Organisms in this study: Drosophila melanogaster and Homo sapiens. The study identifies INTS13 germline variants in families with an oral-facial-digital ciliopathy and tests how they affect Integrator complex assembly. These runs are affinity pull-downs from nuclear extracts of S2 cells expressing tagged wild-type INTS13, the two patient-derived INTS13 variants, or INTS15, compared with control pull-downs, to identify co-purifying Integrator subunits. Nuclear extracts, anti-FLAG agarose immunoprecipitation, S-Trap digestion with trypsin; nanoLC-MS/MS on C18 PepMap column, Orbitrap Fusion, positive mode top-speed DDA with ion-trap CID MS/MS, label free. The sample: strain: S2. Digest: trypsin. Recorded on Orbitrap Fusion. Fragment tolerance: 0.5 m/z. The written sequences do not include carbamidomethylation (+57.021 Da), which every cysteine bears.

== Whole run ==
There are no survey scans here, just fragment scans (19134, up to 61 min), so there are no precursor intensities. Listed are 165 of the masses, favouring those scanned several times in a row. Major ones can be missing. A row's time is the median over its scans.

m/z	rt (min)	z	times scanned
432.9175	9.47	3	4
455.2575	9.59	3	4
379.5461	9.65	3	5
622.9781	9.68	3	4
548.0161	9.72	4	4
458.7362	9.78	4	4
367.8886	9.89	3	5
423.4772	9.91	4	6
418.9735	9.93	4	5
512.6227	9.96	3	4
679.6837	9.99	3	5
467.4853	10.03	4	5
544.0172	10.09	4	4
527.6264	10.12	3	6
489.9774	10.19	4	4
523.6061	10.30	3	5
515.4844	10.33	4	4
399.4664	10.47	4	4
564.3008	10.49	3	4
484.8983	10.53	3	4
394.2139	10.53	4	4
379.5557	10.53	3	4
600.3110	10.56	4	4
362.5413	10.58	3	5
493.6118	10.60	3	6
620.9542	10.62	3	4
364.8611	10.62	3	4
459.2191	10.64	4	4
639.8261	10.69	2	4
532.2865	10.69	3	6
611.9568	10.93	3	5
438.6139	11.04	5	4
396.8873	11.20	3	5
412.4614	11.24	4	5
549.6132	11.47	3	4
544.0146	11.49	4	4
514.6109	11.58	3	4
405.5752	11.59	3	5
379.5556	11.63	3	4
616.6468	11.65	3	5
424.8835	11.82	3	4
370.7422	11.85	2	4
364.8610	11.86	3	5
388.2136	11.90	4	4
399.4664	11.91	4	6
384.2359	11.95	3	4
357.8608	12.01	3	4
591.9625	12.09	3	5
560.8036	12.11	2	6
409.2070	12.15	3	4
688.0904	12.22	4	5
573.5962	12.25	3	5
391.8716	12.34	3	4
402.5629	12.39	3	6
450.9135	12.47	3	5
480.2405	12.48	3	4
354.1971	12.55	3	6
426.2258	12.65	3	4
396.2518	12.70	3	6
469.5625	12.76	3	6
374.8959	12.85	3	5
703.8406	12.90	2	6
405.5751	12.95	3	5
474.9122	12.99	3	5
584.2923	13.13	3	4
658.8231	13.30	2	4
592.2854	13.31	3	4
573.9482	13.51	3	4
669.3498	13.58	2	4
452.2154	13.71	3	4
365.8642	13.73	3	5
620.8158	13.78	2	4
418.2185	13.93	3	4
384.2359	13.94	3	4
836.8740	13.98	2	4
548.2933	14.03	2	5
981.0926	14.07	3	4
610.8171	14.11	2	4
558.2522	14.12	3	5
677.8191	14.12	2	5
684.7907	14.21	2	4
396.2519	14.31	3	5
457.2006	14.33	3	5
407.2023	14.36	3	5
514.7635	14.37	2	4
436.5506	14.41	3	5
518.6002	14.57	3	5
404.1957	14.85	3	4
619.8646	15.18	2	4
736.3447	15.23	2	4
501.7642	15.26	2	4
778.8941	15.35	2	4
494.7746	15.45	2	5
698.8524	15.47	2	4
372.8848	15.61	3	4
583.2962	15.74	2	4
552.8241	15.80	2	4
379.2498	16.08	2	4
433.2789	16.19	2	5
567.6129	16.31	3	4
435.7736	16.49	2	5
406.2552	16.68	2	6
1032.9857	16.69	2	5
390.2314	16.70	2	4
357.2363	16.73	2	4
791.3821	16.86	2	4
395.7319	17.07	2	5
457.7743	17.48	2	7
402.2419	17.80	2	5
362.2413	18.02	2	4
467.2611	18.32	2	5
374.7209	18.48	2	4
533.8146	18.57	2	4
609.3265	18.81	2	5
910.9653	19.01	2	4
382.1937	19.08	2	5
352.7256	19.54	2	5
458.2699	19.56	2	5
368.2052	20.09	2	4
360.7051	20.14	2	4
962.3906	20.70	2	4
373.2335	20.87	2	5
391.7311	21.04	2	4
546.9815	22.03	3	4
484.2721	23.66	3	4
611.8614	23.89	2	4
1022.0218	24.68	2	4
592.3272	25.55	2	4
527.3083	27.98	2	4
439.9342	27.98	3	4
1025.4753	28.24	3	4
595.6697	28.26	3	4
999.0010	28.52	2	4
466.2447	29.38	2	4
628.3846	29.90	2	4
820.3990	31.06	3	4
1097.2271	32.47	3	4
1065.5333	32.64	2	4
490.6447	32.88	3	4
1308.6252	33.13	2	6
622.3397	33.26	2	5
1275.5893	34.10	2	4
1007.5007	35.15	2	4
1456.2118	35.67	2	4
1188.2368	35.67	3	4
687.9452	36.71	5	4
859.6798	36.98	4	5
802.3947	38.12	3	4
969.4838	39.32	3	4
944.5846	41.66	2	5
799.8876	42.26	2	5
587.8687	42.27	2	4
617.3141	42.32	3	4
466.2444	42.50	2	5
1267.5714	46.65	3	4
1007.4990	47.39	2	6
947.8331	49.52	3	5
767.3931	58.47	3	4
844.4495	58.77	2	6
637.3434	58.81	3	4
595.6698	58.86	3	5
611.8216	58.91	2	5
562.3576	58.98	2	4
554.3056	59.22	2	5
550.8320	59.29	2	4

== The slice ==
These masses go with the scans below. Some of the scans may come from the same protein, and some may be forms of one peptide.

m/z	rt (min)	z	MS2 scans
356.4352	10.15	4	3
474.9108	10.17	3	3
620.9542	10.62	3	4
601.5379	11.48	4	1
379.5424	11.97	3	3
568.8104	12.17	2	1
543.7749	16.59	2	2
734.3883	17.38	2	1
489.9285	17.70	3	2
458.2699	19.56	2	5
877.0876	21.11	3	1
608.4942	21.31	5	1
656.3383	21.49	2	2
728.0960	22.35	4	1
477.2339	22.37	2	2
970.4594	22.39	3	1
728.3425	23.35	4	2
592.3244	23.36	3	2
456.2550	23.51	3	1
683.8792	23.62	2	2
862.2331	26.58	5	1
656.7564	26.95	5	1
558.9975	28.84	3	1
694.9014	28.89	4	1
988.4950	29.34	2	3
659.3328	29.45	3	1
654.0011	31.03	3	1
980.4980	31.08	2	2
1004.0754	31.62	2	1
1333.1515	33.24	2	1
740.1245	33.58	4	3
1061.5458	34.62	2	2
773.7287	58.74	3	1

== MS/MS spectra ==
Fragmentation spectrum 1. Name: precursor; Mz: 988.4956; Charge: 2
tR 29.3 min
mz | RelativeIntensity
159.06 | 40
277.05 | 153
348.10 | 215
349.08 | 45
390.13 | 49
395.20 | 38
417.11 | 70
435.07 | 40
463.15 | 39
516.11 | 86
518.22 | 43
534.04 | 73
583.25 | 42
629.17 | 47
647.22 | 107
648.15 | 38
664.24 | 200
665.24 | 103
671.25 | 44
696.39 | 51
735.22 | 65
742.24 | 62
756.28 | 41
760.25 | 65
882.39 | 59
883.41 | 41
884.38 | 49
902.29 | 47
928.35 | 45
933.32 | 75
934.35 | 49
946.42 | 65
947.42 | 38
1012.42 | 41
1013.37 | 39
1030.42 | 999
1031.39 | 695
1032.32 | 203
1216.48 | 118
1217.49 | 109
Interpretation: M(ox)EASVLLWPPTAPYEQK
P(correct): 0.99
Other contenders: none in contention
Protein: Integrator complex subunit 14 (IntS14, Q9VPY0)
Peak assignments: 159.06 -> imm(W), 277.05 -> b2, 348.10 -> b3, 417.11 -> b4-H2O, 435.07 -> b4, 516.11 -> b5-H2O, 534.04 -> b5, 629.17 -> b6-H2O, 647.22 -> b6, 648.15 -> b6 iso1, 664.24 -> y5, 735.22 -> y6, 742.24 -> b7-H2O, 760.25 -> b7, 928.35 -> b8-H2O, 933.32 -> y8, 934.35 -> y8 iso1, 946.42 -> b8, 947.42 -> b8 iso1, 1012.42 -> y9-H2O, 1030.42 -> y9, 1031.39 -> y9 iso1, 1216.48 -> y10, 1217.49 -> y10 iso1

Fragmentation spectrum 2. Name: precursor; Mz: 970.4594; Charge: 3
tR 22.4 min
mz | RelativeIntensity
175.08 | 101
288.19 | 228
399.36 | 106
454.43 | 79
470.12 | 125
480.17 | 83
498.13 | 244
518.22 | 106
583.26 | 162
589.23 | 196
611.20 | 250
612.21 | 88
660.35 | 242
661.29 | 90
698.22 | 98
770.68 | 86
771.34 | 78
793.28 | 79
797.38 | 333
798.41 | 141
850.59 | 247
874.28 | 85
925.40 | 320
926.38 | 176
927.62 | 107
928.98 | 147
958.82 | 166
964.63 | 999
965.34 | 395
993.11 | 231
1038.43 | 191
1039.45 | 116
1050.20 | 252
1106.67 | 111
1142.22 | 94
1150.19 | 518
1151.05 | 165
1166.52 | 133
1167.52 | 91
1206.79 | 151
Interpretation: ECAHLSLNGASNDCTLQLQHAATELR
P(correct): 0.99
Other contenders: none in contention
Protein: Integrator complex subunit 14 (IntS14, Q9VPY0)
Peak assignments: 175.08 -> y1, 288.19 -> y2, 399.36 -> y7++, 470.12 -> a4, 480.17 -> b4-H2O, 498.13 -> b4, 518.22 -> y4, 583.26 -> a5, 589.23 -> y5, 611.20 -> b5, 612.21 -> b5 iso1, 660.35 -> y6, 661.29 -> y6 iso1, 698.22 -> b6, 770.68 -> y13++, 793.28 -> b7-H2O, 797.38 -> y7, 798.41 -> y7 iso1, 850.59 -> y23+++, 874.28 -> y24+++, 925.40 -> y8 or b8, 928.98 -> y16++, 965.34 -> b9-NH3, 993.11 -> y18++ or b18++, 1038.43 -> y9, 1039.45 -> y9 iso1, 1050.20 -> y19++, 1106.67 -> y20++, 1150.19 -> y21++, 1166.52 -> y10, 1167.52 -> y10 iso1, 1206.79 -> y22++

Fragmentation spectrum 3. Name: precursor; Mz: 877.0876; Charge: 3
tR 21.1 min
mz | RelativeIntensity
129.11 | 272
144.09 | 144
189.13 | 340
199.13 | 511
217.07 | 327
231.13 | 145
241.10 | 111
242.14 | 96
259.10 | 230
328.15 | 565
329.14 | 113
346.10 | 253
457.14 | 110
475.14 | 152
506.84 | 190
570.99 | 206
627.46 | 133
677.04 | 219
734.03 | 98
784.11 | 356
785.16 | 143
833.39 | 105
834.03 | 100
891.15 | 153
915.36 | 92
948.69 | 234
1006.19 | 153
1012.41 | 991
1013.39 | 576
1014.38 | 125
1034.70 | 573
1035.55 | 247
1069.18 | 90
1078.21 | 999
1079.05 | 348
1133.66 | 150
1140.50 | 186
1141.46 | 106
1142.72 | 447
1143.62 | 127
Interpretation: DTEESGDDDVTIVLKPGPQTEQQK
P(correct): 0.99
Other contenders: none in contention
Protein: Integrator complex subunit 14 (IntS14, Q9VPY0)
Peak assignments: 129.11 -> y1-H2O, 189.13 -> a2, 199.13 -> b2-H2O, 217.07 -> b2, 328.15 -> b3-H2O, 346.10 -> b3, 457.14 -> b4-H2O, 475.14 -> b4, 506.84 -> y9++, 570.99 -> y10++, 627.46 -> y11++, 677.04 -> y12++, 784.11 -> y14++, 833.39 -> y15++, 891.15 -> y16++, 915.36 -> y8, 948.69 -> y17++, 1006.19 -> y18++, 1012.41 -> y9, 1013.39 -> y9 iso1, 1034.70 -> y19++, 1069.18 -> y20-H2O++, 1078.21 -> y20++, 1133.66 -> y21-H2O++, 1140.50 -> y10, 1141.46 -> y10 iso1, 1142.72 -> y21++

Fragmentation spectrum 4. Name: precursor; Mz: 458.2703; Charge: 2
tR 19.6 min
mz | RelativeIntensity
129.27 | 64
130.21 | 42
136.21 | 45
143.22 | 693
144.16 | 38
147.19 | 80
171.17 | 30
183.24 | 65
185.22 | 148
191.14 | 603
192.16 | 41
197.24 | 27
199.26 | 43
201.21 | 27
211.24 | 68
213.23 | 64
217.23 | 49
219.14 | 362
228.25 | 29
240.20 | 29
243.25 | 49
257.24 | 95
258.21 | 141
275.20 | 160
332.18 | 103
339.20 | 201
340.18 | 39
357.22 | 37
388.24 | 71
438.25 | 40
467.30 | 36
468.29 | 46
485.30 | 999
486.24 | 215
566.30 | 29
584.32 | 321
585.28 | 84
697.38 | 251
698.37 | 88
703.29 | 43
Interpretation: SMIVPLQK
P(correct): 0.99
Other contenders: none in contention
Protein: Integrator complex subunit 14 (IntS14, Q9VPY0)
Peak assignments: 147.19 -> y1, 191.14 -> a2, 201.21 -> b2-H2O, 219.14 -> b2, 243.25 -> y4++, 257.24 -> y2-H2O, 258.21 -> y2-NH3, 275.20 -> y2, 332.18 -> b3, 388.24 -> y3, 467.30 -> y4-H2O, 468.29 -> y4-NH3, 485.30 -> y4, 486.24 -> y4 iso1, 584.32 -> y5, 585.28 -> y5 iso1, 697.38 -> y6, 698.37 -> y6 iso1

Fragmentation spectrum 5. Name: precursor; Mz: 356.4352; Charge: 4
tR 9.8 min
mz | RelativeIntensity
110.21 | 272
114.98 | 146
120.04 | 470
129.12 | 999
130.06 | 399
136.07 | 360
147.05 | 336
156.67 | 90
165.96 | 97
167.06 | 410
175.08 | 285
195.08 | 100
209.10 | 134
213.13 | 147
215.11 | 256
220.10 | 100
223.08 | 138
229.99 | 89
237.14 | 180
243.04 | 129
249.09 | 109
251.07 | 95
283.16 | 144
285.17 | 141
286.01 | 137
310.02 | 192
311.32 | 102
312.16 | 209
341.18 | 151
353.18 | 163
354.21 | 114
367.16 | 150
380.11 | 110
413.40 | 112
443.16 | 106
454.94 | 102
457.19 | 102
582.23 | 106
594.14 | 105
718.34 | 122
Interpretation: KMPDKTQHFYK
P(correct): 0.99
Other contenders: none in contention
Protein: Integrator complex subunit 14 (IntS14, Q9VPY0)
Peak assignments: 110.21 -> imm(H), 120.04 -> imm(F), 129.12 -> y1-H2O, 136.07 -> imm(Y), 147.05 -> y1, 243.04 -> b2-NH3, 310.02 -> y2, 457.19 -> y3, 582.23 -> y9++ or b5-H2O, 594.14 -> y4

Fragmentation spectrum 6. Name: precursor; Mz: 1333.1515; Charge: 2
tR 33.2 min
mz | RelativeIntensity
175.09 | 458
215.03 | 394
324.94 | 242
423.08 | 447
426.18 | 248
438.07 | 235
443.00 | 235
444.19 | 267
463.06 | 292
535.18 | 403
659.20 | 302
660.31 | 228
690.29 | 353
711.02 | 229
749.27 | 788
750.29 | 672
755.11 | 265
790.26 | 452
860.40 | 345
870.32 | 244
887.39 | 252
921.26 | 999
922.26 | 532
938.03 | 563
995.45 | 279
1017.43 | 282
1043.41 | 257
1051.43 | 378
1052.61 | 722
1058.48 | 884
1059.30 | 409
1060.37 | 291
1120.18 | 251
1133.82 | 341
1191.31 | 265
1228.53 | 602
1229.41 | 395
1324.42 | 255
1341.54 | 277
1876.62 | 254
Interpretation: TLANYNLNFICLGLHGDYYFTR
P(correct): 0.99
Other contenders: none in contention
Protein: Integrator complex subunit 14 (IntS14, Q9VPY0)
Peak assignments: 175.09 -> y1, 215.03 -> b2, 423.08 -> y3, 535.18 -> a5, 659.20 -> b6-H2O, 749.27 -> y5, 790.26 -> b7, 887.39 -> b8-NH3, 921.26 -> y7, 922.26 -> y7 iso1, 995.45 -> y16++, 1043.41 -> y17-H2O++ or y17-NH3++, 1051.43 -> b9, 1058.48 -> y8, 1059.30 -> y8 iso1, 1133.82 -> y18++, 1228.53 -> y10, 1229.41 -> y10 iso1, 1341.54 -> y11

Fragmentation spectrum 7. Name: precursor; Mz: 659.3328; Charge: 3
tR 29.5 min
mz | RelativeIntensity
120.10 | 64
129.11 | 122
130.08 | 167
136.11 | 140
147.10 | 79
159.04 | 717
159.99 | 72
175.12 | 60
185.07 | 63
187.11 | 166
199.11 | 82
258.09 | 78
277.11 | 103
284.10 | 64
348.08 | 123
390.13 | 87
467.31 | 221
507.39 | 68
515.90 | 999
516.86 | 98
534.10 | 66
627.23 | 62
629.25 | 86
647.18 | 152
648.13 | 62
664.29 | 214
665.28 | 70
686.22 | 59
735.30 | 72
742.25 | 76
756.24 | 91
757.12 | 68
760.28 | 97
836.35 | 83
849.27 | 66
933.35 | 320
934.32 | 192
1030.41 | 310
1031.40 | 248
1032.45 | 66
The same neutral mass as scan 1, in a different charge state and at about the same time. Shared peaks include scan 1's b3, b5, b6, b7, y5, y6, y8 and y9.
Interpretation: M(ox)EASVLLWPPTAPYEQK
P(correct): 0.99
Other contenders: none in contention
Protein: Integrator complex subunit 14 (IntS14, Q9VPY0)
Peak assignments: 120.10 -> a1, 129.11 -> y1-H2O or y2-H2O++, 136.11 -> imm(Y), 147.10 -> y1, 159.04 -> imm(W), 258.09 -> y2-NH3, 277.11 -> b2, 284.10 -> y4++, 348.08 -> b3, 467.31 -> y8++, 515.90 -> y9++, 534.10 -> b5, 629.25 -> b6-H2O, 647.18 -> b6, 648.13 -> b6 iso1, 664.29 -> y5, 735.30 -> y6, 742.25 -> b7-H2O, 760.28 -> b7, 836.35 -> y7, 933.35 -> y8, 934.32 -> y8 iso1, 1030.41 -> y9, 1031.40 -> y9 iso1

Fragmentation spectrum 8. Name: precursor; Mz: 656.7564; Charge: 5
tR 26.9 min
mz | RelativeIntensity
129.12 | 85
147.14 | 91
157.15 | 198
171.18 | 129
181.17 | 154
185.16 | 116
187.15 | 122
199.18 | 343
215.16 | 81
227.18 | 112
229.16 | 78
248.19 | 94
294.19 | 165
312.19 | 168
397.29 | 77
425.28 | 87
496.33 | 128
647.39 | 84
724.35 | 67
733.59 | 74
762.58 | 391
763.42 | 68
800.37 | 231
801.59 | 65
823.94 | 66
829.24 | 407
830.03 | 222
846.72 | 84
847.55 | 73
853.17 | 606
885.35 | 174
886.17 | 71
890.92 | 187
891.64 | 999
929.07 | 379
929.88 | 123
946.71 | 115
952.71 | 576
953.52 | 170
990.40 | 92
Interpretation: PTLIALDASLSMLRPVPGRNEHTYQSLATK
P(correct): 0.99
Other contenders: none in contention
Protein: Integrator complex subunit 14 (IntS14, Q9VPY0)
Peak assignments: 129.12 -> y1-H2O, 147.14 -> y1, 171.18 -> a2, 181.17 -> b2-H2O, 199.18 -> b2, 248.19 -> y2, 294.19 -> b3-H2O, 312.19 -> b3, 397.29 -> a4, 425.28 -> b4, 496.33 -> b5, 647.39 -> y6, 733.59 -> y19+++, 762.58 -> y20+++, 800.37 -> y21+++, 829.24 -> y22+++, 853.17 -> y23+++, 929.07 -> y25+++, 952.71 -> y26+++, 990.40 -> y27+++

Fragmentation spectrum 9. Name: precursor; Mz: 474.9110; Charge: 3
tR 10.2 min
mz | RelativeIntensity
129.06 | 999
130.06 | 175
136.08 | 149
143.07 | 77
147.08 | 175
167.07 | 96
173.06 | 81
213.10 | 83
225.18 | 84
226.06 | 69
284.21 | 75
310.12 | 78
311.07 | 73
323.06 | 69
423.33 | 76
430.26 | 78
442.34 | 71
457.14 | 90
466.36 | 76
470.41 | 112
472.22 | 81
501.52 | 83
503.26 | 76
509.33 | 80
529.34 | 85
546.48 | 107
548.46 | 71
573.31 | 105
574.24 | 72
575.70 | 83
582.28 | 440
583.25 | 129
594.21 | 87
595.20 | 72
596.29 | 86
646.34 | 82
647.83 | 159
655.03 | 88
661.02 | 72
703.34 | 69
Same neutral mass as scan 5, at another charge and at about the same time. The peaks in common include that scan's y1, y2, y3 and y4.
Interpretation: KMPDKTQHFYK
P(correct): 0.99
Other contenders: none in contention
Protein: Integrator complex subunit 14 (IntS14, Q9VPY0)
Peak assignments: 129.06 -> y1-H2O, 136.08 -> imm(Y), 147.08 -> y1, 310.12 -> y2, 457.14 -> y3, 472.22 -> b4, 573.31 -> y9-H2O++, 582.28 -> y9++, 594.21 -> y4, 647.83 -> y10++

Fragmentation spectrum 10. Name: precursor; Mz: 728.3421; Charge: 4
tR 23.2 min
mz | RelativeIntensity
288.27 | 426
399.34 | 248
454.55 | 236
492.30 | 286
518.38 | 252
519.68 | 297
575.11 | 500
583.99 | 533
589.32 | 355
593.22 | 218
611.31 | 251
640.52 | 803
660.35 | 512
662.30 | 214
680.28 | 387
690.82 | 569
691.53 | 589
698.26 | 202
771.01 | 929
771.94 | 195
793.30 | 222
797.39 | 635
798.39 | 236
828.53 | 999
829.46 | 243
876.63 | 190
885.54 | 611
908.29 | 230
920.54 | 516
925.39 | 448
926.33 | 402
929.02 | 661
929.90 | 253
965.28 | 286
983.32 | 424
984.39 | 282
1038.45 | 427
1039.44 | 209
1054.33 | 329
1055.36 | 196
Compared with scan 2, the neutral mass is about 0.98 Da heavier. Shared peaks include scan 2's y2, y4, y5, y6, y7, y9, y13++ and y16++.
Interpretation: ECAHLSLN(deam)GASNDCTLQLQHAATELR
P(correct): 0.95
Other contenders: none in contention
Protein: Integrator complex subunit 14 (IntS14, Q9VPY0)
Peak assignments: 288.27 -> y2, 492.30 -> b9++, 518.38 -> y4, 519.68 -> y9++, 583.99 -> y10++, 589.32 -> y5, 593.22 -> b5-H2O, 611.31 -> b5, 640.52 -> y11++, 660.35 -> y6, 662.30 -> y18+++, 690.82 -> y12++, 698.26 -> b6, 771.01 -> y13++, 793.30 -> b7-H2O, 797.39 -> y7, 798.39 -> y7 iso1, 828.53 -> y14++, 885.54 -> y15++, 908.29 -> b8-H2O or y8-NH3, 925.39 -> y8, 929.02 -> y16++, 965.28 -> b9-H2O, 983.32 -> b9, 984.39 -> b9 iso1, 1038.45 -> y9, 1039.44 -> y9 iso1, 1054.33 -> b10, 1055.36 -> b10 iso1

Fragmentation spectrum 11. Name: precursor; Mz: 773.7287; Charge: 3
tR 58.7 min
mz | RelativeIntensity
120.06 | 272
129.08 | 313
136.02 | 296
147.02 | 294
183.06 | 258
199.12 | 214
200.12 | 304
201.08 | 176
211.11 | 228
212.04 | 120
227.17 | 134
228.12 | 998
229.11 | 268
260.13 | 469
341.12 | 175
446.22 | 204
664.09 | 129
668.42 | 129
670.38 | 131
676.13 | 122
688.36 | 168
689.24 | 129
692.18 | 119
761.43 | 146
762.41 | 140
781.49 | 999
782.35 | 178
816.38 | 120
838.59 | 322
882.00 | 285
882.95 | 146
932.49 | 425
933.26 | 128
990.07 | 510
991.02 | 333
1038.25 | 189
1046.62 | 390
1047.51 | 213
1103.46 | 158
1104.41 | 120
Interpretation: LNLDTSNPNYELEKLEADIK
P(correct): 0.99
Other contenders: none in contention
Protein: Integrator complex subunit 14 (IntS14, Q9VPY0)
Peak assignments: 129.08 -> y1-H2O, 136.02 -> imm(Y), 147.02 -> y1, 200.12 -> a2, 211.11 -> b2-NH3, 228.12 -> b2, 260.13 -> y2, 341.12 -> b3, 446.22 -> y4, 670.38 -> y6-H2O, 676.13 -> y11++, 688.36 -> y6, 781.49 -> y13++, 816.38 -> y7 or b14++, 838.59 -> y14++, 882.00 -> y15++, 932.49 -> y16++, 990.07 -> y17++, 1046.62 -> y18++, 1103.46 -> y19++

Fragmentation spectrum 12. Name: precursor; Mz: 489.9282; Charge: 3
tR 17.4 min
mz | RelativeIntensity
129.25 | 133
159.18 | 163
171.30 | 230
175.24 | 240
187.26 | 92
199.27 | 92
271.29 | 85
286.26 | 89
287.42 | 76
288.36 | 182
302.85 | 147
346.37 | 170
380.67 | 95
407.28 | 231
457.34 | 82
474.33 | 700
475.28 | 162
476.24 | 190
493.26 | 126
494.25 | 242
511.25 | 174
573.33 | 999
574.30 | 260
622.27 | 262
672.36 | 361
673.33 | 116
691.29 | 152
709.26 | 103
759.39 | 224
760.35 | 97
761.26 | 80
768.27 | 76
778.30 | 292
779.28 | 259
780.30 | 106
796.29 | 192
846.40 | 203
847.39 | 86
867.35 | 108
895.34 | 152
Interpretation: RSYSQSSVVWIR
P(correct): 0.99
Other contenders: none in contention
Protein: Integrator complex subunit 14 (IntS14, Q9VPY0)
Peak assignments: 159.18 -> imm(W), 175.24 -> y1, 288.36 -> y2, 346.37 -> b6-H2O++, 380.67 -> y6++, 407.28 -> b3, 474.33 -> y3, 475.28 -> y3 iso1, 476.24 -> b4-H2O, 494.25 -> b4, 573.33 -> y4, 574.30 -> y4 iso1, 622.27 -> b5, 672.36 -> y5, 673.33 -> y5 iso1, 691.29 -> b6-H2O, 709.26 -> b6, 759.39 -> y6, 760.35 -> y6 iso1, 768.27 -> a7, 778.30 -> b7-H2O, 796.29 -> b7, 846.40 -> y7, 847.39 -> y7 iso1, 895.34 -> b8

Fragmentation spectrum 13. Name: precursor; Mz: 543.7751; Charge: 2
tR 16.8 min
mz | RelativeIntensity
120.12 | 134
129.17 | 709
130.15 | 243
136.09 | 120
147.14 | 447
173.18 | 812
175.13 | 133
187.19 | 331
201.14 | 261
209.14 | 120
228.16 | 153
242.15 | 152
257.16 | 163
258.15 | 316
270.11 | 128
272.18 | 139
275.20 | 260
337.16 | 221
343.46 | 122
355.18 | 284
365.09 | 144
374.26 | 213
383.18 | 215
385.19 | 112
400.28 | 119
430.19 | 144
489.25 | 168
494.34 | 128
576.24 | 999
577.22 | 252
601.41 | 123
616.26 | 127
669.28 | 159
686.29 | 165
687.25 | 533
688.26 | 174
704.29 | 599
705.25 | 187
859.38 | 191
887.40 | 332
Interpretation: (pyro)-QASLQSDVQK
P(correct): 0.99
Other contenders: none in contention
Protein: Integrator complex subunit 14 (IntS14, Q9VPY0)
Peak assignments: 129.17 -> y1-H2O, 147.14 -> y1, 242.15 -> a3, 257.16 -> y2-H2O, 258.15 -> y2-NH3, 270.11 -> b3, 275.20 -> y2, 355.18 -> a4, 365.09 -> b4-H2O, 374.26 -> y3, 383.18 -> b4, 489.25 -> y4, 576.24 -> y5, 577.22 -> y5 iso1, 686.29 -> y6-H2O, 704.29 -> y6, 705.25 -> y6 iso1, 887.40 -> y8-NH3

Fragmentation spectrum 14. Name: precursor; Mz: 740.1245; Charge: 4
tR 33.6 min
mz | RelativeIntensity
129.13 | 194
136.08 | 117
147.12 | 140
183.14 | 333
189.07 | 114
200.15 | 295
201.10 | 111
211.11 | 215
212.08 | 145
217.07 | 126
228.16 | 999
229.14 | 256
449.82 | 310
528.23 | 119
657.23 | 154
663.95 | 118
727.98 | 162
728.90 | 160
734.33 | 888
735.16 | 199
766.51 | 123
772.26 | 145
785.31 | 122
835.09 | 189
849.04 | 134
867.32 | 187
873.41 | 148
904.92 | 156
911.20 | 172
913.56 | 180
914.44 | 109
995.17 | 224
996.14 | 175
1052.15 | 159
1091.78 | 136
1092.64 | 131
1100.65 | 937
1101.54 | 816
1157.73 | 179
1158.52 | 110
Against scan 11, this peptide measures about 638.30 Da heavier. The peaks in common include scan 11's b2 and y1. Shifted by that mass, divided by the ion's charge: that scan's y11++ to 995.17 (y16++ here), y13++ to 1100.65 (y18++ here), y14++ to 1157.73 (y19++ here).
Interpretation: LNLDTSNPNYELEKLEADIKEFYAK
P(correct): 0.99
Other contenders: none in contention
Protein: Integrator complex subunit 14 (IntS14, Q9VPY0)
Peak assignments: 129.13 -> y1-H2O, 136.08 -> imm(Y), 147.12 -> y1, 200.15 -> a2 or y2-H2O, 211.11 -> b2-NH3, 228.16 -> b2, 449.82 -> y7++, 528.23 -> y4, 657.23 -> y5, 663.95 -> y16+++ or y11++, 727.98 -> y12++, 734.33 -> y18+++, 772.26 -> y19+++, 785.31 -> y6, 835.09 -> y21+++, 849.04 -> y14++, 873.41 -> b15++ or y22+++, 913.56 -> y15++, 995.17 -> y16++, 1052.15 -> y17++, 1091.78 -> y18-H2O++, 1100.65 -> y18++, 1157.73 -> y19++

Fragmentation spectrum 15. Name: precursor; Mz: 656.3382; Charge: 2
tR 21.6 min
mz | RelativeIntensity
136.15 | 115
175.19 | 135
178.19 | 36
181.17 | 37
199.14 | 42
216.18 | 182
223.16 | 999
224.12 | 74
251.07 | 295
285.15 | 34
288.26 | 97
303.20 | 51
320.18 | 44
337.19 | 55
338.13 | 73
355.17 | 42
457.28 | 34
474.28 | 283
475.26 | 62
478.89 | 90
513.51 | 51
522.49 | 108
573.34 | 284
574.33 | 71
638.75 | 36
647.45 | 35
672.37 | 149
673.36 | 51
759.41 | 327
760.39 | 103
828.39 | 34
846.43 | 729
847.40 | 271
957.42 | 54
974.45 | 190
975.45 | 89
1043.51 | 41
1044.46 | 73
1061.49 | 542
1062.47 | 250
Relative to scan 12, this peptide measures about 156.10 Da lighter. Shared peaks include scan 12's y1, y2, y3, y4, y5, y6 and y7. Shifted by that mass: scan 12's b3 to 251.07 (b2 here), b4 to 338.13 (b3 here).
Interpretation: SYSQSSVVWIR
P(correct): 0.99
Other contenders: none in contention
Protein: Integrator complex subunit 14 (IntS14, Q9VPY0)
Peak assignments: 136.15 -> imm(Y), 175.19 -> y1, 223.16 -> a2, 251.07 -> b2, 288.26 -> y2, 320.18 -> b3-H2O, 338.13 -> b3, 457.28 -> y3-NH3, 474.28 -> y3, 475.26 -> y3 iso1, 478.89 -> y8-H2O++, 522.49 -> y9-H2O++, 573.34 -> y4, 574.33 -> y4 iso1, 647.45 -> precursor-H2O++, 672.37 -> y5, 673.36 -> y5 iso1, 759.41 -> y6, 760.39 -> y6 iso1, 828.39 -> y7-H2O, 846.43 -> y7, 847.40 -> y7 iso1, 957.42 -> y8-NH3, 974.45 -> y8, 975.45 -> y8 iso1, 1043.51 -> y9-H2O, 1044.46 -> y9-NH3, 1061.49 -> y9, 1062.47 -> y9 iso1

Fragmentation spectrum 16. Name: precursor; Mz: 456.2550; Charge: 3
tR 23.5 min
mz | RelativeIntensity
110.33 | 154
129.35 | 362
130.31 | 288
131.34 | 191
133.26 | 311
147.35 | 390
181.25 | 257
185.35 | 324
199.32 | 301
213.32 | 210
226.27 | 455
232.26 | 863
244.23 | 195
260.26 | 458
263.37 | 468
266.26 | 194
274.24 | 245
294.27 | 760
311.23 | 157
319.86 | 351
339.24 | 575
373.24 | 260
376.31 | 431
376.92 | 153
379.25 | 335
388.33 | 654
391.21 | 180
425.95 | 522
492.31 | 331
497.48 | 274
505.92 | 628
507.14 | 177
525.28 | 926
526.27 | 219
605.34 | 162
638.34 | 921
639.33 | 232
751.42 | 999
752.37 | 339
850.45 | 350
Interpretation: ENLCVLLHGALK
P(correct): 0.99
Other contenders: none in contention
Protein: Integrator complex subunit 14 (IntS14, Q9VPY0)
Peak assignments: 244.23 -> b2, 260.26 -> y2, 263.37 -> y5++, 319.86 -> y6++, 376.31 -> y7++, 388.33 -> y4, 425.95 -> y8++, 505.92 -> y9++, 525.28 -> y5, 526.27 -> y5 iso1, 638.34 -> y6, 639.33 -> y6 iso1, 751.42 -> y7, 752.37 -> y7 iso1, 850.45 -> y8

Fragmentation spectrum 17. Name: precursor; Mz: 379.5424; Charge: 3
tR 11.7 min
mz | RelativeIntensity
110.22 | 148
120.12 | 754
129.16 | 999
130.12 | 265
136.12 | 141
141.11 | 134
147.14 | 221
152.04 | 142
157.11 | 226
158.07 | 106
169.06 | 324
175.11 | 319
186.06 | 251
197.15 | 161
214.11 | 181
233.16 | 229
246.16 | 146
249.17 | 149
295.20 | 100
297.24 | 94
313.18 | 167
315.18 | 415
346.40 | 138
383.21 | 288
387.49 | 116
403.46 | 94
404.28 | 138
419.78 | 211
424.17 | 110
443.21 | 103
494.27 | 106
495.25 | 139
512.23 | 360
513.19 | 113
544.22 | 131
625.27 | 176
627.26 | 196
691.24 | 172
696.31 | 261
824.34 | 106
Interpretation: GQLFM(ox)TKPAK
P(correct): 0.99
Other contenders: none in contention
Protein: Integrator complex subunit 14 (IntS14, Q9VPY0)
Peak assignments: 120.12 -> imm(F), 129.16 -> y1-H2O, 147.14 -> y1, 169.06 -> b2-NH3, 186.06 -> b2, 297.24 -> b5++ or y3-H2O, 315.18 -> y3, 346.40 -> y6++, 419.78 -> y7++, 443.21 -> y4, 544.22 -> y5, 691.24 -> y6

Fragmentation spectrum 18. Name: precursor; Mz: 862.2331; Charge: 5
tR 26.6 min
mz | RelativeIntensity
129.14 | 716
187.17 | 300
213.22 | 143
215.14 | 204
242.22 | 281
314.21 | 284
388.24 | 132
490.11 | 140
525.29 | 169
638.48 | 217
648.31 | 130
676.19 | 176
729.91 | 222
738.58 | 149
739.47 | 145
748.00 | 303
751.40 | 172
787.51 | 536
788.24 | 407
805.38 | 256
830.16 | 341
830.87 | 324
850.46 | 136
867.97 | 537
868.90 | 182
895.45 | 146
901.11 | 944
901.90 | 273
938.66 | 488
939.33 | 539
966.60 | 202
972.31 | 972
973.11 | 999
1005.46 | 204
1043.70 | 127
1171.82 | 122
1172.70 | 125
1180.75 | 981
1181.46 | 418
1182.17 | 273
Relative to scan 16, this peptide measures about 2940.39 Da heavier. The peaks in common include that scan's y4, y5, y6, y7 and y8.
Interpretation: DSKDTEESGDDDVTIVLKPGPQTEQQKENLCVLLHGALK
P(correct): 0.90
Other contenders: none in contention
Protein: Integrator complex subunit 14 (IntS14, Q9VPY0)
Peak assignments: 129.14 -> y1-H2O, 242.22 -> y2-H2O, 314.21 -> y3-NH3 or b3-NH3, 388.24 -> y4, 525.29 -> y5, 638.48 -> y6, 676.19 -> b6, 748.00 -> b14++ or y13++, 751.40 -> y7, 787.51 -> y21+++, 788.24 -> b7-NH3, 805.38 -> b7, 830.16 -> y22+++, 850.46 -> y8, 867.97 -> y23+++, 901.11 -> y24+++, 938.66 -> b26+++ or y25+++, 972.31 -> y26+++, 1005.46 -> y27+++, 1043.70 -> y28+++, 1171.82 -> y21-H2O++, 1180.75 -> y21++

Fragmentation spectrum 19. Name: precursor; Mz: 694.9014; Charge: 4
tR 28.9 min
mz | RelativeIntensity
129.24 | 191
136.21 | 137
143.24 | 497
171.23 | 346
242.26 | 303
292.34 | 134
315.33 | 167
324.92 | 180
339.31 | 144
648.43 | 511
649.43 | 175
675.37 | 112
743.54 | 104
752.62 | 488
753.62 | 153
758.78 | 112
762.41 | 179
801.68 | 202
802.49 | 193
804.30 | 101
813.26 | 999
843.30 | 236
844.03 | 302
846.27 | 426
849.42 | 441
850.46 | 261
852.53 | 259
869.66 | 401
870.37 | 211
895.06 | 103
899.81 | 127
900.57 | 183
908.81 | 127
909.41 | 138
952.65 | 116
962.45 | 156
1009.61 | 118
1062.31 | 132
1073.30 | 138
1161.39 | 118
Interpretation: GLAVYQQLLDKVSLKGQLFMTKPAK
P(correct): 0.90
Other contenders: none in contention
Protein: Integrator complex subunit 14 (IntS14, Q9VPY0)
Peak assignments: 129.24 -> y1-H2O, 136.21 -> imm(Y), 143.24 -> a2, 171.23 -> b2, 242.26 -> b3, 315.33 -> y3, 675.37 -> y6, 743.54 -> b7-NH3, 758.78 -> y20+++, 813.26 -> y21+++, 846.27 -> y22+++, 869.66 -> y23+++, 952.65 -> y17++, 1073.30 -> y19++

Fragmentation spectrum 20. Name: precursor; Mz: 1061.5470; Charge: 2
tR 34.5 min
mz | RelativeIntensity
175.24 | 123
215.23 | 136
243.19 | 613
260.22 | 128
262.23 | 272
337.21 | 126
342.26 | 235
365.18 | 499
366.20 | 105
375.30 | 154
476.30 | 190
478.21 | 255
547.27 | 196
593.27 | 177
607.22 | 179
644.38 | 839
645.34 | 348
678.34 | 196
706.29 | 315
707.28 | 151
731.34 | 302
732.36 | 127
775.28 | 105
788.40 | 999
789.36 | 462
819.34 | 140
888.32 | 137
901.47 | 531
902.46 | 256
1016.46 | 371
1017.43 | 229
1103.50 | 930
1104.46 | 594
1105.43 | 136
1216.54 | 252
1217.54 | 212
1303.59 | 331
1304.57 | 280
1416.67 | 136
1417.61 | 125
Interpretation: IEVCGFLSLSDIGSPATLSR
P(correct): 0.99
Other contenders: none in contention
Protein: Integrator complex subunit 14 (IntS14, Q9VPY0)
Peak assignments: 175.24 -> y1, 215.23 -> a2, 243.19 -> b2, 262.23 -> y2, 342.26 -> b3, 375.30 -> y3, 476.30 -> y4, 547.27 -> y5, 644.38 -> y6, 645.34 -> y6 iso1, 678.34 -> a6, 706.29 -> b6, 707.28 -> b6 iso1, 731.34 -> y7, 732.36 -> y7 iso1, 788.40 -> y8, 789.36 -> y8 iso1, 819.34 -> b7, 888.32 -> b8-H2O, 901.47 -> y9, 902.46 -> y9 iso1, 1016.46 -> y10, 1017.43 -> y10 iso1, 1103.50 -> y11, 1104.46 -> y11 iso1, 1216.54 -> y12, 1217.54 -> y12 iso1, 1303.59 -> y13, 1304.57 -> y13 iso1, 1416.67 -> y14, 1417.61 -> y14 iso1

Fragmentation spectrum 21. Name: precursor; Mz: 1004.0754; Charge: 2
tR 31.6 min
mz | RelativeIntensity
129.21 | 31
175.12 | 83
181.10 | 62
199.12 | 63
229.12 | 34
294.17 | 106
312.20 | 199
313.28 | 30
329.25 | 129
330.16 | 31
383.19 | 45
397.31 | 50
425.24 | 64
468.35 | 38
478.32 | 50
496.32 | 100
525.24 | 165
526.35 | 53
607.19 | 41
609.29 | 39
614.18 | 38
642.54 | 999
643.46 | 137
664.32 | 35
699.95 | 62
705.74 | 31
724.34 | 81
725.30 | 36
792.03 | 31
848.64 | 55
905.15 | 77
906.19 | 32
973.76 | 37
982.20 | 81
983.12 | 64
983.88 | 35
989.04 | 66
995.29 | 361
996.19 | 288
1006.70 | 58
Compared with scan 8, this peptide measures about 1272.61 Da lighter. The peaks in common include that scan's b2, b3, b4 and b5.
Interpretation: PTLIALDASLSMLRPVPGR
P(correct): 0.99
Other contenders: none in contention
Protein: Integrator complex subunit 14 (IntS14, Q9VPY0)
Peak assignments: 175.12 -> y1, 181.10 -> b2-H2O, 199.12 -> b2, 294.17 -> b3-H2O, 312.20 -> b3, 329.25 -> y3, 397.31 -> a4, 425.24 -> b4, 468.35 -> a5, 478.32 -> b5-H2O, 496.32 -> b5, 525.24 -> y5, 526.35 -> y5 iso1, 609.29 -> b6, 642.54 -> y12++, 664.32 -> y6-NH3, 699.95 -> y13++, 724.34 -> b7, 725.30 -> b7 iso1, 792.03 -> y15++, 848.64 -> y16++, 905.15 -> y17++, 995.29 -> precursor-H2O++

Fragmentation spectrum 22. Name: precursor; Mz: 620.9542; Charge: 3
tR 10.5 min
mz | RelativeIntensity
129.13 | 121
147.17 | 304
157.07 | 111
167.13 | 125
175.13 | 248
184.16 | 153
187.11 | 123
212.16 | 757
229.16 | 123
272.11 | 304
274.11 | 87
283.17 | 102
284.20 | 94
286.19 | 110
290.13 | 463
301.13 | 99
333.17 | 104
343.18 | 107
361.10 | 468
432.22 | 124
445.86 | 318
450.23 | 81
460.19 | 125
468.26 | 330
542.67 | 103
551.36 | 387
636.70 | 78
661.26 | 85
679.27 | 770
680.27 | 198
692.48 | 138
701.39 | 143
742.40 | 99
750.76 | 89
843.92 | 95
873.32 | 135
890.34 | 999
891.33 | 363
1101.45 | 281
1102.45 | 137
Interpretation: SSDAVEGNPNPNPNPSHK
P(correct): 0.99
Other contenders: none in contention
Protein: Integrator complex subunit 14 (IntS14, Q9VPY0)
Peak assignments: 129.13 -> y1-H2O, 147.17 -> y1, 157.07 -> b2-H2O, 175.13 -> b2, 272.11 -> b3-H2O, 290.13 -> b3, 333.17 -> a4, 343.18 -> b4-H2O, 361.10 -> b4, 432.22 -> a5, 445.86 -> y8++, 450.23 -> y4-H2O, 460.19 -> b5, 468.26 -> y4, 551.36 -> y10++, 636.70 -> y12++, 661.26 -> y6-H2O, 679.27 -> y6, 680.27 -> y6 iso1, 692.48 -> y13-H2O++, 701.39 -> y13++, 750.76 -> y14++, 843.92 -> y16++, 873.32 -> y8-NH3, 890.34 -> y8, 891.33 -> y8 iso1, 1101.45 -> y10, 1102.45 -> y10 iso1

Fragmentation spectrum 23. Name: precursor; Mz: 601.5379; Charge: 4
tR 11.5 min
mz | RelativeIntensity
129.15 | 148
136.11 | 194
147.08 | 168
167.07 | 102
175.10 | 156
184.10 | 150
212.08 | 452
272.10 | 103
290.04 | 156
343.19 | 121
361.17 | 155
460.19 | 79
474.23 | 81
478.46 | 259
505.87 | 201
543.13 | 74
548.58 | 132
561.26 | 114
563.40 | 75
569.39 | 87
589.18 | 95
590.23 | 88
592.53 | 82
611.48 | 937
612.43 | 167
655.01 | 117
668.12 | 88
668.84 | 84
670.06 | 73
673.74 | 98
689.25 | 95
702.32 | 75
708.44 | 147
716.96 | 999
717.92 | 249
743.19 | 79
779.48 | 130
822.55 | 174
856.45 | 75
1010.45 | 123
Relative to scan 22, this peptide measures about 542.28 Da heavier. Recurring here: scan 22's b3, b4 and b5. Moved by the same mass, divided by the ion's charge: scan 22's y1 to 689.25 (y6 here), y4 to 1010.45 (y9 here), y8++ to 716.96 (y13++ here), y10++ to 822.55 (y15++ here).
Interpretation: SSDAVEGNPNPNPNPSHKSELGR
P(correct): 0.99
Other contenders: none in contention
Protein: Integrator complex subunit 14 (IntS14, Q9VPY0)
Peak assignments: 147.08 -> a2, 175.10 -> y1, 272.10 -> b3-H2O, 290.04 -> b3, 343.19 -> b4-H2O, 361.17 -> b4, 460.19 -> b5, 474.23 -> y4, 478.46 -> y13+++, 505.87 -> y9++, 561.26 -> y5, 589.18 -> b6, 611.48 -> y11++, 668.12 -> y12++, 689.25 -> y6, 716.96 -> y13++, 743.19 -> b8-NH3, 822.55 -> y15++, 1010.45 -> y9

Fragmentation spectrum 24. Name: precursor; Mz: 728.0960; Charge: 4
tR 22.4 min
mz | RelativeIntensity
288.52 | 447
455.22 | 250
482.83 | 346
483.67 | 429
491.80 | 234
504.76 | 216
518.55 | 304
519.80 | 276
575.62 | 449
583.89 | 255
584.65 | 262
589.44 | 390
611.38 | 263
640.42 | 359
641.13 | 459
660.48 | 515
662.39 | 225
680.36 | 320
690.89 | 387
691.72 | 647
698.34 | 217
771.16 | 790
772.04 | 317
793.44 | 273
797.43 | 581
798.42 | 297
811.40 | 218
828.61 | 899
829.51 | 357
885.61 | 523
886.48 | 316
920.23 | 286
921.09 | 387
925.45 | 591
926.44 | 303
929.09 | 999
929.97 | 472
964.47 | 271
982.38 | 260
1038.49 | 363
The same neutral mass as scan 2, at another charge and at about the same time. Shared peaks include that scan's b6, y4, y5, y6, y7, y9, y13++ and y16++.
Interpretation: ECAHLSLNGASNDCTLQLQHAATELR
P(correct): 0.99
Other contenders: none in contention
Protein: Integrator complex subunit 14 (IntS14, Q9VPY0)
Peak assignments: 491.80 -> b9++, 518.55 -> y4, 519.80 -> y9++, 583.89 -> y10++, 589.44 -> y5, 611.38 -> b5, 640.42 -> y11++, 660.48 -> y6, 662.39 -> y18+++, 680.36 -> b6-H2O, 698.34 -> b6, 771.16 -> y13++, 793.44 -> b7-H2O, 797.43 -> y7, 798.42 -> y7 iso1, 811.40 -> b7, 828.61 -> y14++, 885.61 -> y15++, 920.23 -> y16-H2O++, 925.45 -> y8 or b8, 929.09 -> y16++, 964.47 -> b9-H2O or y17++, 982.38 -> b9, 1038.49 -> y9

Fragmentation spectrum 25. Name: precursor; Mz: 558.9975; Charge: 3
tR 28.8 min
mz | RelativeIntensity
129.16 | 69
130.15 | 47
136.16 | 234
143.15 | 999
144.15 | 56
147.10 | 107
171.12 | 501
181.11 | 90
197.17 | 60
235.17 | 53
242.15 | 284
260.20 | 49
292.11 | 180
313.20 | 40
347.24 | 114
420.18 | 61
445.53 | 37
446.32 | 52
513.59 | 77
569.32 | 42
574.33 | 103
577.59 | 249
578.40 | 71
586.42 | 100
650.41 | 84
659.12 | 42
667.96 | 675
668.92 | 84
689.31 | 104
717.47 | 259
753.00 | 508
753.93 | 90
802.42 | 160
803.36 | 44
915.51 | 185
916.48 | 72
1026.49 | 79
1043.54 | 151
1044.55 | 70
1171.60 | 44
Interpretation: GLAVYQQLLDKVSLK
P(correct): 0.99
Other contenders: none in contention
Protein: Integrator complex subunit 14 (IntS14, Q9VPY0)
Peak assignments: 129.16 -> y1-H2O, 136.16 -> imm(Y), 143.15 -> a2, 147.10 -> y1, 171.12 -> b2, 242.15 -> b3 or y2-H2O, 260.20 -> y2, 313.20 -> a4, 347.24 -> y3, 445.53 -> y11+++, 446.32 -> y4, 574.33 -> y5, 586.42 -> y10++, 667.96 -> y11++, 689.31 -> y6, 717.47 -> y12++, 753.00 -> y13++, 802.42 -> y7, 803.36 -> y7 iso1, 915.51 -> y8, 916.48 -> y8 iso1, 1026.49 -> y9-NH3, 1043.54 -> y9, 1044.55 -> y9 iso1, 1171.60 -> y10

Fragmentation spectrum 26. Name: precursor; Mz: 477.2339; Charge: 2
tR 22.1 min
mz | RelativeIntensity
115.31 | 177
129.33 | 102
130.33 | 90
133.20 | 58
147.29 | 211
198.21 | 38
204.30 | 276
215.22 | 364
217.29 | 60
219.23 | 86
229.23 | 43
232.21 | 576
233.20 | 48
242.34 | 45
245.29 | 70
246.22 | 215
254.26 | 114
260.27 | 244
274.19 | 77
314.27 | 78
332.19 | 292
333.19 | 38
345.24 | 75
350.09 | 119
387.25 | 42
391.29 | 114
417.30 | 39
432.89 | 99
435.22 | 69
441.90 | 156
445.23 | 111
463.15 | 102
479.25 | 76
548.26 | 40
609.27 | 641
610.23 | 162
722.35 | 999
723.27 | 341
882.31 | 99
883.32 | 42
Interpretation: ACLMSMLK
P(correct): 0.99
Other contenders: none in contention
Protein: Integrator complex subunit 14 (IntS14, Q9VPY0)
Peak assignments: 147.29 -> y1, 204.30 -> a2, 232.21 -> b2, 242.34 -> y2-H2O, 260.27 -> y2, 345.24 -> b3, 391.29 -> y3, 432.89 -> y7-H2O++, 441.90 -> y7++, 609.27 -> y5, 610.23 -> y5 iso1, 722.35 -> y6, 723.27 -> y6 iso1, 882.31 -> y7, 883.32 -> y7 iso1

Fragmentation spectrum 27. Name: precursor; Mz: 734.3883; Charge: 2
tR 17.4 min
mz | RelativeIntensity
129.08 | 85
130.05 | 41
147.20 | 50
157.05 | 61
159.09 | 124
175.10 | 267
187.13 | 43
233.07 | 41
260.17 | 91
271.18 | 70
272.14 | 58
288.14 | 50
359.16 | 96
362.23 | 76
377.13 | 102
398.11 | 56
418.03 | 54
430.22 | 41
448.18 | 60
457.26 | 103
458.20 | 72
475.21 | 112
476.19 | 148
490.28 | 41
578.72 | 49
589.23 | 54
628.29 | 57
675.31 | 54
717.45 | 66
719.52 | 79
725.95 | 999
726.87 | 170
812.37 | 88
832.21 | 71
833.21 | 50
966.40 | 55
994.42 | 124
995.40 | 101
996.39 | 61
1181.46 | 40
Interpretation: RSYSQSSVVWIR
P(correct): 0.90
Other contenders: none in contention
Protein: Integrator complex subunit 14 (IntS14, Q9VPY0)
Peak assignments: 129.08 -> a1, 157.05 -> y1-H2O, 159.09 -> imm(W), 175.10 -> y1, 271.18 -> y2-NH3, 288.14 -> y2, 457.26 -> y3-NH3, 476.19 -> b4-H2O, 994.42 -> b9

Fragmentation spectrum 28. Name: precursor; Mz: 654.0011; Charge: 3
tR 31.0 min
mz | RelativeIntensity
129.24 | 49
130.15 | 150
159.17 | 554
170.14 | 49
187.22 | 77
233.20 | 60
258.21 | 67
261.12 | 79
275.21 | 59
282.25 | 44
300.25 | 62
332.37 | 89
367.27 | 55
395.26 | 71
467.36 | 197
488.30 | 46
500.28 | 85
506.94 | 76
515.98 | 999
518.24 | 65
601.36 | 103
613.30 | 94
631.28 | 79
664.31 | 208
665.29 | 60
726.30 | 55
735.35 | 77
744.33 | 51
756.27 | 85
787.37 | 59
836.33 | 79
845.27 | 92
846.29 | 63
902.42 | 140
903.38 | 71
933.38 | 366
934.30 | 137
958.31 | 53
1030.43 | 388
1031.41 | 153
Relative to scan 7, this peptide measures about 16.00 Da lighter. Shared peaks include scan 7's y5, y6, y7, y8, y8++, y9 and y9++. Moved by the same mass: scan 7's b2 to 261.12, b5 to 518.24, b6 to 631.28, b7 to 744.33.
Interpretation: MEASVLLWPPTAPYEQK
P(correct): 0.99
Other contenders: none in contention
Protein: Integrator complex subunit 14 (IntS14, Q9VPY0)
Peak assignments: 130.15 -> y1-NH3, 159.17 -> imm(W), 233.20 -> a2, 258.21 -> y2-NH3, 261.12 -> b2, 275.21 -> y2, 332.37 -> b3 or y5++, 467.36 -> y8++, 500.28 -> b5-H2O, 515.98 -> y9++, 518.24 -> b5, 613.30 -> b11++ or b6-H2O, 631.28 -> b6, 664.31 -> y5, 726.30 -> b7-H2O, 735.35 -> y6, 744.33 -> b7, 836.33 -> y7, 933.38 -> y8, 934.30 -> y8 iso1, 1030.43 -> y9, 1031.41 -> y9 iso1

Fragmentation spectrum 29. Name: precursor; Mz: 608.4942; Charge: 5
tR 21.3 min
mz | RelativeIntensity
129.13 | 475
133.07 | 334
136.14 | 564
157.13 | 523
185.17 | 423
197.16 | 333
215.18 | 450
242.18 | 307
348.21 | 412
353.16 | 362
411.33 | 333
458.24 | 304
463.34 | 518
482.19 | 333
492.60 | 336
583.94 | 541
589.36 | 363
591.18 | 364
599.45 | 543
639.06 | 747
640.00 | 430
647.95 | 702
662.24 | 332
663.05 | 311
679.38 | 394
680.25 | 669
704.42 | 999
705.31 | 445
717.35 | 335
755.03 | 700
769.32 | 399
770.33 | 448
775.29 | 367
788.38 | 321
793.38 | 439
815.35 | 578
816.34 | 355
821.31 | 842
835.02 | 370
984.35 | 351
Against scan 10, the neutral mass is about 128.10 Da heavier. Moved by the same mass, divided by the ion's charge: scan 10's y5 to 717.35 (y6 here), y6 to 788.38 (y7 here), y12++ to 755.03 (y13++ here), y13++ to 835.02 (y14++ here).
Interpretation: ECAHLSLN(deam)GASNDCTLQLQHAATELRK
P(correct): 0.80
Other contenders: ECAHLSLNGASN(deam)DCTLQLQHAATELRK 0.10
Protein: Integrator complex subunit 14 (IntS14, Q9VPY0)
Peak assignments (best match): 129.13 -> y1-H2O, 717.35 -> y6, 755.03 -> y13++, 788.38 -> y7, 835.02 -> y14++

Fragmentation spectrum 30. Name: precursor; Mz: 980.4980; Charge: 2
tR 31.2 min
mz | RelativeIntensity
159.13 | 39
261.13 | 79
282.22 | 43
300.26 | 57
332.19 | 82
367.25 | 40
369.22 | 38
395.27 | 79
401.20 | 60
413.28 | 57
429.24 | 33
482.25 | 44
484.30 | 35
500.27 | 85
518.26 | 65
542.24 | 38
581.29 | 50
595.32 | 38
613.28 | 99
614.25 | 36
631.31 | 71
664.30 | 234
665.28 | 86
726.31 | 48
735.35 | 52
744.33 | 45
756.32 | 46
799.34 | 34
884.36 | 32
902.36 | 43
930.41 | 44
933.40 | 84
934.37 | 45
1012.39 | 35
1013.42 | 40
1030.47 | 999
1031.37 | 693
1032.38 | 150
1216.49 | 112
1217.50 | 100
The same neutral mass as scan 28, at another charge and at about the same time. The peaks in common include that scan's b2, b5, b6, b7, y5, y6, y8 and y9.
Interpretation: MEASVLLWPPTAPYEQK
P(correct): 0.99
Other contenders: none in contention
Protein: Integrator complex subunit 14 (IntS14, Q9VPY0)
Peak assignments: 159.13 -> imm(W), 261.13 -> b2, 332.19 -> b3, 401.20 -> b4-H2O, 500.27 -> b5-H2O, 518.26 -> b5, 613.28 -> b6-H2O, 631.31 -> b6, 664.30 -> y5, 726.31 -> b7-H2O, 735.35 -> y6, 744.33 -> b7, 902.36 -> a8, 930.41 -> b8, 933.40 -> y8, 934.37 -> y8 iso1, 1012.39 -> y9-H2O, 1013.42 -> y9-NH3, 1030.47 -> y9, 1031.37 -> y9 iso1, 1216.49 -> y10, 1217.50 -> y10 iso1

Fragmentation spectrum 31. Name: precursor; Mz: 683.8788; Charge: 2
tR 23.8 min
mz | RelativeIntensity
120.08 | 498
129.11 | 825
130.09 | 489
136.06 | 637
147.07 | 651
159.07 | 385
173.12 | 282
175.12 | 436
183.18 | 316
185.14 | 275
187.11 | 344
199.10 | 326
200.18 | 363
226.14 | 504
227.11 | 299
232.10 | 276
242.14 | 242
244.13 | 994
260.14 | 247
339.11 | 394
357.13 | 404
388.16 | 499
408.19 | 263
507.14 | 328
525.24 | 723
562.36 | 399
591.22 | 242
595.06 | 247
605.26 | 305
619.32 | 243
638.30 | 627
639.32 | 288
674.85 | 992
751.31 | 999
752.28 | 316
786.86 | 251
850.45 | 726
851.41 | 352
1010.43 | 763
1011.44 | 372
The same neutral mass as scan 16, at another charge and at about the same time. The peaks in common include scan 16's b2, y2, y4, y5, y6, y7 and y8.
Interpretation: ENLCVLLHGALK
P(correct): 0.99
Other contenders: none in contention
Protein: Integrator complex subunit 14 (IntS14, Q9VPY0)
Peak assignments: 129.11 -> y1-H2O, 147.07 -> y1, 242.14 -> y2-H2O, 244.13 -> b2, 260.14 -> y2, 339.11 -> b3-H2O, 357.13 -> b3, 388.16 -> y4, 507.14 -> y5-H2O, 525.24 -> y5, 562.36 -> y10++, 619.32 -> y11++, 638.30 -> y6, 639.32 -> y6 iso1, 674.85 -> precursor-H2O++, 751.31 -> y7, 752.28 -> y7 iso1, 850.45 -> y8, 851.41 -> y8 iso1, 1010.43 -> y9, 1011.44 -> y9 iso1

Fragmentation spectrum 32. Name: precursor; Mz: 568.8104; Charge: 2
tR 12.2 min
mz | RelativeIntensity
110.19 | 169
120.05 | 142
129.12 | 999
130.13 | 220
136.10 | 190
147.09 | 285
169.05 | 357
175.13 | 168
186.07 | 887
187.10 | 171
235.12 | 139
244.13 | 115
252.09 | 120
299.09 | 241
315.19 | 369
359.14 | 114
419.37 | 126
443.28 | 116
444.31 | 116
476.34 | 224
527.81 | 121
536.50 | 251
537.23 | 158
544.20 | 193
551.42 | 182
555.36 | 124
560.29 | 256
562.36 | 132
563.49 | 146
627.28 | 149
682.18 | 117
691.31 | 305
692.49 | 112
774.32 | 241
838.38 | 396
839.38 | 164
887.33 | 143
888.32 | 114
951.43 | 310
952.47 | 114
Same neutral mass as scan 17, at another charge and at about the same time. Shared peaks include that scan's b2, y1, y3, y4, y5 and y6.
Interpretation: GQLFM(ox)TKPAK
P(correct): 0.99
Other contenders: none in contention
Protein: Integrator complex subunit 14 (IntS14, Q9VPY0)
Peak assignments: 120.05 -> imm(F), 129.12 -> y1-H2O, 147.09 -> y1, 169.05 -> b2-NH3, 186.07 -> b2, 299.09 -> b3, 315.19 -> y3, 443.28 -> y4, 476.34 -> y8++, 544.20 -> y5, 691.31 -> y6, 692.49 -> y6 iso1, 838.38 -> y7, 839.38 -> y7 iso1, 951.43 -> y8, 952.47 -> y8 iso1

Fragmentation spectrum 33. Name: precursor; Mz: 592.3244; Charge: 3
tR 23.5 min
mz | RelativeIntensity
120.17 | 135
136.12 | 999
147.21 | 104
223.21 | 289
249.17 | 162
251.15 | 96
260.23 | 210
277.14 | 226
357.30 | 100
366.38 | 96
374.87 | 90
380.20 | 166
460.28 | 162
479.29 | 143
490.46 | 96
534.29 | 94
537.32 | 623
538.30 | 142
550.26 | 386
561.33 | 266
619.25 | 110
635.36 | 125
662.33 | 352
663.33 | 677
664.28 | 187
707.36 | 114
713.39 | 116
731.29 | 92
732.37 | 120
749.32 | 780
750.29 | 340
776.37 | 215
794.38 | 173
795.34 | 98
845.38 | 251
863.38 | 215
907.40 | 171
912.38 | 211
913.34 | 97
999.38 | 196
Interpretation: LEHVALLSYSTTAELK
P(correct): 0.99
Other contenders: none in contention
Protein: Integrator complex subunit 14 (IntS14, Q9VPY0)
Peak assignments: 136.12 -> imm(Y), 147.21 -> y1, 260.23 -> y2, 380.20 -> b3, 460.28 -> y4, 479.29 -> b4, 550.26 -> b5, 561.33 -> y5, 635.36 -> a6, 662.33 -> y6, 663.33 -> b6, 664.28 -> b6 iso1, 731.29 -> y7-H2O, 732.37 -> y7-NH3, 749.32 -> y7, 750.29 -> y7 iso1, 776.37 -> b7, 863.38 -> b8, 912.38 -> y8, 913.34 -> y8 iso1, 999.38 -> y9

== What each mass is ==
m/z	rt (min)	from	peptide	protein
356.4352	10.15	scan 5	KMPDKTQHFYK	IntS14
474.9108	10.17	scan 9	KMPDKTQHFYK	IntS14
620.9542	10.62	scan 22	SSDAVEGNPNPNPNPSHK	IntS14
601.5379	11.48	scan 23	SSDAVEGNPNPNPNPSHKSELGR	IntS14
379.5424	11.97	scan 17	GQLFM(ox)TKPAK	IntS14
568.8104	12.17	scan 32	GQLFM(ox)TKPAK	IntS14
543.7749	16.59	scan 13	(pyro)-QASLQSDVQK	IntS14
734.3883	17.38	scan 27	RSYSQSSVVWIR	IntS14
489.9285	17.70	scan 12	RSYSQSSVVWIR	IntS14
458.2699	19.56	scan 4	SMIVPLQK	IntS14
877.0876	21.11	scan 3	DTEESGDDDVTIVLKPGPQTEQQK	IntS14
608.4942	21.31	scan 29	ECAHLSLN(deam)GASNDCTLQLQHAATELRK (uncertain)	IntS14
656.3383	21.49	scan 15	SYSQSSVVWIR	IntS14
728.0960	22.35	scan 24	ECAHLSLNGASNDCTLQLQHAATELR	IntS14
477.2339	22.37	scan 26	ACLMSMLK	IntS14
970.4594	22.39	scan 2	ECAHLSLNGASNDCTLQLQHAATELR	IntS14
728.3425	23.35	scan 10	ECAHLSLN(deam)GASNDCTLQLQHAATELR	IntS14
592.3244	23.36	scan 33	LEHVALLSYSTTAELK	IntS14
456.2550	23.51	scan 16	ENLCVLLHGALK	IntS14
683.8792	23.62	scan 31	ENLCVLLHGALK	IntS14
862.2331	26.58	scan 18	DSKDTEESGDDDVTIVLKPGPQTEQQKENLCVLLHGALK	IntS14
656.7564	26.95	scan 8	PTLIALDASLSMLRPVPGRNEHTYQSLATK	IntS14
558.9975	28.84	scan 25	GLAVYQQLLDKVSLK	IntS14
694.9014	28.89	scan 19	GLAVYQQLLDKVSLKGQLFMTKPAK	IntS14
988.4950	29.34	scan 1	M(ox)EASVLLWPPTAPYEQK	IntS14
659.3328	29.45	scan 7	M(ox)EASVLLWPPTAPYEQK	IntS14
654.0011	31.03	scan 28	MEASVLLWPPTAPYEQK	IntS14
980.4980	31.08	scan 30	MEASVLLWPPTAPYEQK	IntS14
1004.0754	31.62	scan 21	PTLIALDASLSMLRPVPGR	IntS14
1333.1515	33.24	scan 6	TLANYNLNFICLGLHGDYYFTR	IntS14
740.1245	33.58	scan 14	LNLDTSNPNYELEKLEADIKEFYAK	IntS14
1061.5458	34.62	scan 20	IEVCGFLSLSDIGSPATLSR	IntS14
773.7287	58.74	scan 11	LNLDTSNPNYELEKLEADIK	IntS14

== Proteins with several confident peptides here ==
- Scans 1, 2, 3, 4, 5, 6, 7, 8, 9, 10, 11, 12, 13, 14, 15, 16, 17, 18, 19, 20, 21, 22, 23, 24, 25, 26, 27, 28, 29, 30, 31, 32 and 33: 24 peptides of Integrator complex subunit 14 (IntS14, Q9VPY0). These scans cover residues 2-31, 46-61, 84-91, 144-213, 243-259, 276-295, 325-388, 460-481, 488-498, 526-552 and 560-567 of its 587 residues.